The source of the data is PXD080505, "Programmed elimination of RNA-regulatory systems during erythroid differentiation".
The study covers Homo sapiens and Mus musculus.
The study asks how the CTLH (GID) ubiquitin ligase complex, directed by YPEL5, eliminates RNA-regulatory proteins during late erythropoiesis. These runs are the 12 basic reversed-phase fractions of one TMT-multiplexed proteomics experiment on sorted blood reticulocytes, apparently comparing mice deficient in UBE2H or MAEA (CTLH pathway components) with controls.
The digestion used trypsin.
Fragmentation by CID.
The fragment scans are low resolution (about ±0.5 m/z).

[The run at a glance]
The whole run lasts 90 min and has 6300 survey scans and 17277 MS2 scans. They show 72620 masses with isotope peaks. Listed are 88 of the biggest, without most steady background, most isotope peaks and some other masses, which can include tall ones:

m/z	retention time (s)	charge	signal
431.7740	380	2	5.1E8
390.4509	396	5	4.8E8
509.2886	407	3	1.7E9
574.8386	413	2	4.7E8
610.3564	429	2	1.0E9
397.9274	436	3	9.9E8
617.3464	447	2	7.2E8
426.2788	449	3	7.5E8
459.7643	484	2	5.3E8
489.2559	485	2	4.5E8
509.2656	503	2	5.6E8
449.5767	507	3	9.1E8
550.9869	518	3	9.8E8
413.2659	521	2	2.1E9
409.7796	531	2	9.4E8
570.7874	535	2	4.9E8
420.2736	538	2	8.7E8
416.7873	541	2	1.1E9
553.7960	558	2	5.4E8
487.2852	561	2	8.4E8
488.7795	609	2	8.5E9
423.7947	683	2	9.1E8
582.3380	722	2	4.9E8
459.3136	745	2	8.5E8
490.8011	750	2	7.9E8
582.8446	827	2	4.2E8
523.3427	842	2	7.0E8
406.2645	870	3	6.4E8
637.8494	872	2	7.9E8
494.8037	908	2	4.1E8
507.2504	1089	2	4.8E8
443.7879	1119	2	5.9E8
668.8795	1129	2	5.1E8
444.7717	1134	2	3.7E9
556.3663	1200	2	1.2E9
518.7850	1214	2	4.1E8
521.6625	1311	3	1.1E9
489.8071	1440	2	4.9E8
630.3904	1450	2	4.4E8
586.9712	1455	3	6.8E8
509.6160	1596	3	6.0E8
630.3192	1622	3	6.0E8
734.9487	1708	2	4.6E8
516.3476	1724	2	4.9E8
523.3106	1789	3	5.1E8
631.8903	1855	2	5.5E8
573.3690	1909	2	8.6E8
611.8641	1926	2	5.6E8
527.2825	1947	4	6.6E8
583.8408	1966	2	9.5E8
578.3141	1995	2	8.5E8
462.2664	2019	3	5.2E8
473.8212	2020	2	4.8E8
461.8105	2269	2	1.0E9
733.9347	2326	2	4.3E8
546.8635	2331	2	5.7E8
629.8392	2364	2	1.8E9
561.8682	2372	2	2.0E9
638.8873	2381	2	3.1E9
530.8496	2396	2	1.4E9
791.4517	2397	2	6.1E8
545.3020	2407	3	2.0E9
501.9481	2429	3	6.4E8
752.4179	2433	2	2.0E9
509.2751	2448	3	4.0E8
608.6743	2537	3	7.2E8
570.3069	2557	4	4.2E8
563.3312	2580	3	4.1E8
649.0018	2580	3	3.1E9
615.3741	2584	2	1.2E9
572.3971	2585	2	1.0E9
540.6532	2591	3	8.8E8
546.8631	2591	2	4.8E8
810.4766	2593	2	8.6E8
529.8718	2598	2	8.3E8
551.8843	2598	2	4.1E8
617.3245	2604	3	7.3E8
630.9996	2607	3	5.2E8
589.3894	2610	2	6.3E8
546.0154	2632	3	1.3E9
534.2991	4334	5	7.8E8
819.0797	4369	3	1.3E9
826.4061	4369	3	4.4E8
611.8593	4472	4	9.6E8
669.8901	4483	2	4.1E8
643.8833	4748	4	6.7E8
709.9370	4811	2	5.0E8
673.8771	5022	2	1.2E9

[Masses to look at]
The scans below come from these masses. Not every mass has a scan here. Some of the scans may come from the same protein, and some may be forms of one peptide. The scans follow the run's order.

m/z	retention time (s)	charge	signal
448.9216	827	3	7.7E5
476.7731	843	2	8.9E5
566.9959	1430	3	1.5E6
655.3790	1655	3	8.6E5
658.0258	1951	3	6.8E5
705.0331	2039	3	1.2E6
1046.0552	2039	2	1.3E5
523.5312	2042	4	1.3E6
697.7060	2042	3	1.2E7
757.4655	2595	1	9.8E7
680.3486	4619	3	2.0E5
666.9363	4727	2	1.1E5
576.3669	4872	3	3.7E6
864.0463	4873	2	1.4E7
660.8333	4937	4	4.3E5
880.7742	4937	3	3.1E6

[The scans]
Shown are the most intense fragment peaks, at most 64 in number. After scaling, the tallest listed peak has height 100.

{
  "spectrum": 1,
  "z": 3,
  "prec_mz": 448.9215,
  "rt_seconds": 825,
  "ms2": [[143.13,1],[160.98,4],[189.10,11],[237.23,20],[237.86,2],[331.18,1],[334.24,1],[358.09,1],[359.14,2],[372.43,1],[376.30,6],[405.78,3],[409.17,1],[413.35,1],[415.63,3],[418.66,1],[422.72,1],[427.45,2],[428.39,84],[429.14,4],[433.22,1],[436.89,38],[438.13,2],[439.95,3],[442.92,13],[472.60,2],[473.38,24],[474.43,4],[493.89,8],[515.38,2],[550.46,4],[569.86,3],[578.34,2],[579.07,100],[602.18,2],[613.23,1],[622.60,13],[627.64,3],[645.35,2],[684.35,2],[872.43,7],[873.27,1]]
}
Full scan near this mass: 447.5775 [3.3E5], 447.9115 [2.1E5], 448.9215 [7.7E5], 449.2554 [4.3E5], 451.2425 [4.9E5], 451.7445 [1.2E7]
Identified fragments: y1+ +K[+229.1629] (376.30) | y2+ +P (473.38) | y2++ (237.23) | y6++ (493.89) | y7++ +L (550.46) | y8++ +G (579.07) | y9++ +S (622.60) | b2+ +TS (189.10) | b8+ (872.43) | b8++ (436.89) | y8-H2O++ (569.86) | a2+ (160.98) | p-H2O+++ (442.92) | y2+ M+1 (474.43) | b8+ M+1 (873.27)
Best match: TSGLRPMEPK[+229.1629] (prob. 99%)
From: Glycylpeptide N-tetradecanoyltransferase 2 (Nmt2, O70311)

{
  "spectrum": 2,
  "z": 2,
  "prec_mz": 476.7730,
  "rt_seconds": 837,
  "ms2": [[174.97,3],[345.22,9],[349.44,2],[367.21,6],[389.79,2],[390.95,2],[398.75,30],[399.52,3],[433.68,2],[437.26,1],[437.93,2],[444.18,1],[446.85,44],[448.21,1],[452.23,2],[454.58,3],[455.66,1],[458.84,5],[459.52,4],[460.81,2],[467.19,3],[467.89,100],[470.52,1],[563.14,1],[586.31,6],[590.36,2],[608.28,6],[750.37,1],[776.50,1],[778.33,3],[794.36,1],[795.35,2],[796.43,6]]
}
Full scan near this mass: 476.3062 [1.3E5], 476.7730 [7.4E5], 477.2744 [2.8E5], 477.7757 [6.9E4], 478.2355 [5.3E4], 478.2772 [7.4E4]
Identified fragments: y1+ +R (174.97) | y3+ +AV (345.22) | y6+ +AGL (586.31) | b1+ +[+229.1629]-D[+21.9819] (367.21) | b4+ +AGL (608.28) | b6+ +AV (778.33) | a3+ (467.19) | p-H2O++ (467.89)
Best match: [+229.1629]-DAGLAVR and a sodium ion in place of a proton (+21.982 Da), position not fixed by the fragments (prob. 90%)
From: Bifunctional purine biosynthesis protein ATIC (Atic, Q9CWJ9)

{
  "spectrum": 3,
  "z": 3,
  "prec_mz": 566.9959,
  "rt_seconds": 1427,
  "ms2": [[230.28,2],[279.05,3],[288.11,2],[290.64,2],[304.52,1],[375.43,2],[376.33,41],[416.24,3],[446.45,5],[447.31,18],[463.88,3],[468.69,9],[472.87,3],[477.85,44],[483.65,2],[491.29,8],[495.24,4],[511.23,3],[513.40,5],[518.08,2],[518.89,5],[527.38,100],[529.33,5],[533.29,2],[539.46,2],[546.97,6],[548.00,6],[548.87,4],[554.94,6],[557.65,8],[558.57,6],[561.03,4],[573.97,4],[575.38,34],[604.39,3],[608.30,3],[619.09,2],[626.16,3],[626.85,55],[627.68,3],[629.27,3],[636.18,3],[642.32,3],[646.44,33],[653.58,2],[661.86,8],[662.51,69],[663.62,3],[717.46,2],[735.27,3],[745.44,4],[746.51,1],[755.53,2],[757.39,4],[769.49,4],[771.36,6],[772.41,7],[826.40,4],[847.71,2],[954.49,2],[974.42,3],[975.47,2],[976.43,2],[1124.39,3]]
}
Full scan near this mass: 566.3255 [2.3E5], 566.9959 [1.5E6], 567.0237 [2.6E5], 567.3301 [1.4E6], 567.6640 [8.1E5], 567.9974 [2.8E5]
Identified fragments: y1+ +K[+229.1629] (376.33) | y2+ +A (447.31) | y3+ +Q (575.38) | y4+ +A (646.44) | y5+ +V (745.44) | b2+ +[+229.1629]-HQ (495.24) | b3+ +I (608.30) | b5+ +SM (826.40) | b6+ +Q (954.49) | b6++ (477.85) | b7++ +V (527.38) | b9++ +AQ (626.85) | b10++ +A (662.51) | b6-H2O++ (468.69) | y5+ M+1 (746.51)
Best match: [+229.1629]-HQISMQVAQAK[+229.1629] (prob. 99%)
From: 1-acyl-sn-glycerol-3-phosphate acyltransferase delta (Agpat4, Q8K4X7)

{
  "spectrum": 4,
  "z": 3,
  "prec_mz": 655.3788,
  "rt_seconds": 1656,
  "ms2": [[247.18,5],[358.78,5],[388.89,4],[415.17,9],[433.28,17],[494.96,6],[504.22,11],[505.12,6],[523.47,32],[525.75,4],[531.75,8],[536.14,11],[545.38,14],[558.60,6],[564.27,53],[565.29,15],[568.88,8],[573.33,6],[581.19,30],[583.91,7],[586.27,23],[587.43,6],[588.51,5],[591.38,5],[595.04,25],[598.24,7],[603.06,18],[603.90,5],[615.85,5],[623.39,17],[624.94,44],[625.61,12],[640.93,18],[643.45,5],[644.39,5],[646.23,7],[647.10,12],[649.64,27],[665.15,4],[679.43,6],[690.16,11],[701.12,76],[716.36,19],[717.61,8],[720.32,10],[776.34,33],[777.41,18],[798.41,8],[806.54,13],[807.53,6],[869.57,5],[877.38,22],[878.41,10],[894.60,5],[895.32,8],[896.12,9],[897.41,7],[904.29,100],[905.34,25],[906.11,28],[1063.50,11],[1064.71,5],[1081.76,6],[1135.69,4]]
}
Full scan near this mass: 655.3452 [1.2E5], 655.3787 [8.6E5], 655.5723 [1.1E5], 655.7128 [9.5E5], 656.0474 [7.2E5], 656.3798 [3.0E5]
Identified fragments: nothing assigned
Best match: not identified

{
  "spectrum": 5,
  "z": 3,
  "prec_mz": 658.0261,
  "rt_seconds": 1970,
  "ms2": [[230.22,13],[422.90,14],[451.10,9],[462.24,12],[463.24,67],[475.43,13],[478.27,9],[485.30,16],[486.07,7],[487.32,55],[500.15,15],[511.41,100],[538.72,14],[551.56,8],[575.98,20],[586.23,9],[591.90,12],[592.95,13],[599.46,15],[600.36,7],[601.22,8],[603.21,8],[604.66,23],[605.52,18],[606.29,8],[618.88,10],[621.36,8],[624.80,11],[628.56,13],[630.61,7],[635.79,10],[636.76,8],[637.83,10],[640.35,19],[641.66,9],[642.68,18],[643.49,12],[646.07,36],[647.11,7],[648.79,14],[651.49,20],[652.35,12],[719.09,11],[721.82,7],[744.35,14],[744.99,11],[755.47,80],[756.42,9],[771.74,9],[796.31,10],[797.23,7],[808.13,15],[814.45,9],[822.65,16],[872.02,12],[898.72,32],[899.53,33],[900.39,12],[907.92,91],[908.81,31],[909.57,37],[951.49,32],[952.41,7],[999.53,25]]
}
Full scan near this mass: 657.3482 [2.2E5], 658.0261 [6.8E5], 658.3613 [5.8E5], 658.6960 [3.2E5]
Identified fragments: y2+ +SK[+229.1629] (463.24) | y6++ (487.32) | y9++ +K[+229.1629]PD (771.74) | b5+ (999.53) | b5++ (500.15) | b6++ +E[+21.9819] (575.98) | b9++ +LMD (755.47)
Best match: [+229.1629]-EAK[+229.1629]PDELMDSK[+229.1629] and a sodium ion in place of a proton (+21.982 Da), position not fixed by the fragments (prob. 85%); or other (prob. 15%)
From: Vesicle-associated membrane protein-associated protein A (Vapa, Q9WV55)

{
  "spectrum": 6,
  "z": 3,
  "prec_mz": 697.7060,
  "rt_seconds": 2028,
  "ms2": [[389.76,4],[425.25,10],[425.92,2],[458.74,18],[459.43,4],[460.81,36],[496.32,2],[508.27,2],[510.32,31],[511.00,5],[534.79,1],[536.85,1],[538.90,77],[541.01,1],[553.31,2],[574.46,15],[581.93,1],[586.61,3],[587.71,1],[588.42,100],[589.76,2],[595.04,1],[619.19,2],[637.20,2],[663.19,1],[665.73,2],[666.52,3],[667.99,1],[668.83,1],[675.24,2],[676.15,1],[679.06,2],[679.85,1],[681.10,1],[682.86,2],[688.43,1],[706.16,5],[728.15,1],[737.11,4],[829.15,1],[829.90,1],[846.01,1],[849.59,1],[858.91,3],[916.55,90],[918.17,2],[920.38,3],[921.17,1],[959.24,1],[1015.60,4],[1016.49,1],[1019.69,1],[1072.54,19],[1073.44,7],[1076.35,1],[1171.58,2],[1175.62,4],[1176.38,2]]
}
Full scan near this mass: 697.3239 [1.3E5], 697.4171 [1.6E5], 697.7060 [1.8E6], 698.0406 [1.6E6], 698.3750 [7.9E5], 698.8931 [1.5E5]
Identified fragments: y5+ (619.19) | y6+ +S (706.16) | y8+ +PL (916.55) | y8++ (458.74) | y9+ +V (1015.60) | y9++ (508.27) | y10+ +G (1072.54) | b6++ (389.76) | b7++ +A (425.25) | b8+ +A (920.38) | b8++ (460.81) | b9++ +V (510.32) | b10++ +G (538.90) | b11+ +V (1175.62) | b11++ (588.42) | b14++ +PLS (737.11) | b16++ +ED (858.91) | y9+ M+1 (1016.49) | y10+ M+1 (1073.44)
Best match: [+229.1629]-HVSPAGAAVGVPLSEDEAR (prob. 99%)
From: Bifunctional purine biosynthesis protein ATIC (Atic, Q9CWJ9)

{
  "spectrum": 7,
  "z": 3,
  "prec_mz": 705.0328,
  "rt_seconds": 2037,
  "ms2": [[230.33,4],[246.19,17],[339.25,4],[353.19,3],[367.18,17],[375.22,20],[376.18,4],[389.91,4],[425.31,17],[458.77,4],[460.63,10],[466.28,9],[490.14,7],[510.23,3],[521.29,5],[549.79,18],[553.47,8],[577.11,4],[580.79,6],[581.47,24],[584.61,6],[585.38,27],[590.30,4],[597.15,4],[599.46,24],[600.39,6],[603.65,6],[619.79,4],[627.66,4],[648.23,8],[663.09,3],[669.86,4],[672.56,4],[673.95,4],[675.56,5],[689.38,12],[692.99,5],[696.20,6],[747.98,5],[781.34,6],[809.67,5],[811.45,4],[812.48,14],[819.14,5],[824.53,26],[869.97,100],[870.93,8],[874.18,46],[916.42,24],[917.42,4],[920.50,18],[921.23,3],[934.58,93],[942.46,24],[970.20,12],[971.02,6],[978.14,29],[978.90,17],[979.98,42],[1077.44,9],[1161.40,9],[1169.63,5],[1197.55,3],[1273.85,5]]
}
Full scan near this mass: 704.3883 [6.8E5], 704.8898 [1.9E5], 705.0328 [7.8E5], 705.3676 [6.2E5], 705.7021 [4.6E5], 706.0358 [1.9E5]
Identified fragments: nothing assigned
Best match: no reliable match

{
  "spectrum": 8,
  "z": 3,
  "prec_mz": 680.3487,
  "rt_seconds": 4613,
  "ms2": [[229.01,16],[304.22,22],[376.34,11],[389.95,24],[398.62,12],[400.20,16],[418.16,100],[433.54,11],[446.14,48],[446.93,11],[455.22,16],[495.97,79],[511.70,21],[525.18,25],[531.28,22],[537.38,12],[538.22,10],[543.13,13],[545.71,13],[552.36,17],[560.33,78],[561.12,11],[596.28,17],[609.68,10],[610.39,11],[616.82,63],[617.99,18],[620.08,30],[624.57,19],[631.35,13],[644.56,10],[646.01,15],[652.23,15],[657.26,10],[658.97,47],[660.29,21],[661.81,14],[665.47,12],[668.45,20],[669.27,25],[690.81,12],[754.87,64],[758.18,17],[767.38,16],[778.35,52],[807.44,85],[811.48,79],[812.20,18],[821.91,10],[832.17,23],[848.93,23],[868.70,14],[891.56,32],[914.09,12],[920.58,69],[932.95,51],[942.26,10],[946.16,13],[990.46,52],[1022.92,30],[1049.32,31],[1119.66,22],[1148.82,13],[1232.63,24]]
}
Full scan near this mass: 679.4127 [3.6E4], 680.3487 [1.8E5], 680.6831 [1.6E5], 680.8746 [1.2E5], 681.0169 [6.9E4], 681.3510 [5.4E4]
Identified fragments: y2+ +ER (304.22) | y3+ +N (418.16) | y4+ +I (531.28) | y5+ +E (660.29) | y6+ +M[+15.9949] (807.44) | y7+ +I (920.58) | y8+ +E (1049.32) | y8++ (525.18) | b5+ (778.35) | b6+ +L (891.56) | b7+ +V (990.46) | b7++ (495.97) | b8+ +E (1119.66) | b8++ (560.33) | b9+ +I (1232.63) | b9++ (616.82) | b10++ +M[+15.9949] (690.81) | b11++ +E (754.87) | b12++ +I (811.48) | b13++ +N (868.70) | b14++ +E (932.95) | y3-H2O+ (400.20) | b4+ or y10++ (631.35)
Best match: [+229.1629]-ADSQFLVEIM[+15.9949]EINER (prob. 99%)
From: Iron-sulfur cluster co-chaperone protein HscB (Hscb, Q8K3A0)

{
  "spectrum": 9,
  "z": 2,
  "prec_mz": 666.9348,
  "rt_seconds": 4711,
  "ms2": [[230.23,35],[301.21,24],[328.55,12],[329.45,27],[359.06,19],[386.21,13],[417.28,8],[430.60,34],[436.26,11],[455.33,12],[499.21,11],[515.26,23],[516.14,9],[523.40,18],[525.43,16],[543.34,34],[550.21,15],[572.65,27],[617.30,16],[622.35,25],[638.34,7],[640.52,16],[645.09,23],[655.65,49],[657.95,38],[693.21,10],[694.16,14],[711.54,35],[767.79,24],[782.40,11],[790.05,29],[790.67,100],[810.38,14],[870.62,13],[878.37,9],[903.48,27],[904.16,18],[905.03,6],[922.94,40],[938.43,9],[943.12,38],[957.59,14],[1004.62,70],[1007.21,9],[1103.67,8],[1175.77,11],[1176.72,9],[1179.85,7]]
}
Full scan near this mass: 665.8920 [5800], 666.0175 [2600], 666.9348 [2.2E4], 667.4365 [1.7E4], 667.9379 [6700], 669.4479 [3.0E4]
Identified fragments: y2+ +FK[+229.1629] (523.40) | y3+ +V (622.35) | y5+ +PA (790.67) | y6+ +L (903.48) | y7+ +T (1004.62) | b1+ +[+229.1629]-V (329.45) | b2+ +T (430.60) | b3+ +L (543.34) | b4+ +P (640.52) | b5+ +A (711.54) | b6+ +V (810.38) | b7+ +F (957.59) | b3-H2O+ (525.43) | a1+ (301.21) | a3+ (515.26) | p-H2O++ (657.95)
Best match: [+229.1629]-VTLPAVFK[+229.1629] (prob. 99%)
From: Large ribosomal subunit protein uL4 (Rpl4, Q9D8E6)

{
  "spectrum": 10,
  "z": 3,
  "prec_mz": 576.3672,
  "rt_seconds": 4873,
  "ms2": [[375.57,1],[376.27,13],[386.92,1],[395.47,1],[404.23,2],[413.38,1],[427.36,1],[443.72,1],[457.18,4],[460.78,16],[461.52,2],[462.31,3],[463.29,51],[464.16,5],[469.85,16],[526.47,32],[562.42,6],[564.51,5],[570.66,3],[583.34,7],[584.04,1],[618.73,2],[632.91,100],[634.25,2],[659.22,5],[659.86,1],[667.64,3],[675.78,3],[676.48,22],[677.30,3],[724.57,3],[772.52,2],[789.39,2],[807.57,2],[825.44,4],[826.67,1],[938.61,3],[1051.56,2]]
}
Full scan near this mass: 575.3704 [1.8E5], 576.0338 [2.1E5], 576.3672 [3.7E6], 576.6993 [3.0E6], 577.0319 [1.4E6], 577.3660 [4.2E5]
Identified fragments: y1+ +K[+229.1629] (376.27) | y2+ +S (463.29) | y3+ +V (562.42) | b2+ +[+229.1629]-NI (457.18) | b5+ +PGI (724.57) | b6+ +T (825.44) | b7+ +L (938.61) | b7++ (469.85) | b10++ +LNV (632.91) | b6-H2O++ (404.23) | b7-H2O++ (460.78) | b11-H2O++ (667.64) | b8++ or a3+ (526.47) | y4+ or b11++ (676.48) | p-H2O+++ (570.66) | y2+ M+1 (464.16)
Best match: [+229.1629]-NIPGITLLNVSK[+229.1629] (prob. 99%)
From: Large ribosomal subunit protein uL4 (Rpl4, Q9D8E6)

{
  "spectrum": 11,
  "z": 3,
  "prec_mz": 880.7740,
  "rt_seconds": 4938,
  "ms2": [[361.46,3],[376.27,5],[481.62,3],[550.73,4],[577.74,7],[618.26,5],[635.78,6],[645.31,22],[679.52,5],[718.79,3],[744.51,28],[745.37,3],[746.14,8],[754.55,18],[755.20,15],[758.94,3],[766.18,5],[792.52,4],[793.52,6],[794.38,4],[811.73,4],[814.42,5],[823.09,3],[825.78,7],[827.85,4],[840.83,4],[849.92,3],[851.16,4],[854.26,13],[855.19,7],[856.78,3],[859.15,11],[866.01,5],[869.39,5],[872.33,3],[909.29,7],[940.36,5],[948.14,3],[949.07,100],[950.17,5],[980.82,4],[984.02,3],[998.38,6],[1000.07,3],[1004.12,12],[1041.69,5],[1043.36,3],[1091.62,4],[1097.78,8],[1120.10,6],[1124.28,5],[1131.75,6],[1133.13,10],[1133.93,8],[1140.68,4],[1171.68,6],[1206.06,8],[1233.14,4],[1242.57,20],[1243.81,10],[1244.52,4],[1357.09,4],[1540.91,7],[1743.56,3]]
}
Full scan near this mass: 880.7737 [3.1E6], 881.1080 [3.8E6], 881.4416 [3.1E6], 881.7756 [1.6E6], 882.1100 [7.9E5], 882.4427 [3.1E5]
Identified fragments: y1+ +K[+229.1629] (376.27) | y4+ +PTA (645.31) | y5+ +V (744.51) | y6+ +D (859.15) | y12+ (1540.91) | y19++ (1140.68) | b6+ (854.26) | b9+ +FVA (1171.68) | b12++ +LSD[+21.9819] (754.55) | b15++ +IC[+57.0215]D (949.07) | b16++ +V (998.38) | b19++ +PTA (1133.13) | y5+ M+1 (745.37) | b6+ M+1 (855.19)
Best match: [+229.1629]-MSSFGDFVALSDIC[+57.0215]DVPTAK[+229.1629] + a sodium ion in place of a proton (+21.982 Da) (site open) (prob. 90%)
From: Bifunctional purine biosynthesis protein ATIC (Atic, Q9CWJ9)

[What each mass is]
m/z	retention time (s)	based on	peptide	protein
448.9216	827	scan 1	TSGLRPMEPK[+229.1629]	Nmt2
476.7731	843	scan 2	[+229.1629]-DAGLAVR and a sodium ion in place of a proton (+21.982 Da), position not fixed by the fragments	Atic
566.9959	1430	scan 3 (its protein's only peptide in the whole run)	[+229.1629]-HQISMQVAQAK[+229.1629]	Agpat4 (rests on one peptide)
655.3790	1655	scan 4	not assigned	-
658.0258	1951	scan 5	[+229.1629]-EAK[+229.1629]PDELMDSK[+229.1629] + a sodium ion in place of a proton (+21.982 Da) (site open)	Vapa
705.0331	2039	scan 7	not assigned	-
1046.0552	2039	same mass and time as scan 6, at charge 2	[+229.1629]-HVSPAGAAVGVPLSEDEAR	Atic
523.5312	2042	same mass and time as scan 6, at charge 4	[+229.1629]-HVSPAGAAVGVPLSEDEAR	Atic
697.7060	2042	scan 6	[+229.1629]-HVSPAGAAVGVPLSEDEAR	Atic
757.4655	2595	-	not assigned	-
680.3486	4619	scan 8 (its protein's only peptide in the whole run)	[+229.1629]-ADSQFLVEIM[+15.9949]EINER	Hscb (rests on one peptide)
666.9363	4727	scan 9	[+229.1629]-VTLPAVFK[+229.1629]	Rpl4
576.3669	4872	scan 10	[+229.1629]-NIPGITLLNVSK[+229.1629]	Rpl4
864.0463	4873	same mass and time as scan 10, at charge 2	[+229.1629]-NIPGITLLNVSK[+229.1629]	Rpl4
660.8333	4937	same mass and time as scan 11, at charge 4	[+229.1629]-MSSFGDFVALSDIC[+57.0215]DVPTAK[+229.1629] + a sodium ion in place of a proton (+21.982 Da) (site open)	Atic
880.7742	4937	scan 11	[+229.1629]-MSSFGDFVALSDIC[+57.0215]DVPTAK[+229.1629] with a sodium ion in place of a proton (+21.982 Da) (unlocalised)	Atic

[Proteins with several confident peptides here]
- Scans 2, 6 and 11: 3 peptides of Bifunctional purine biosynthesis protein ATIC (Atic, Q9CWJ9). These scans cover residues 43-49, 267-285 and 312-331 of its 592 residues.
- Scans 9 and 10: 2 peptides of Large ribosomal subunit protein uL4 (Rpl4, Q9D8E6). These scans cover residues 22-29 and 223-234 of its 419 residues.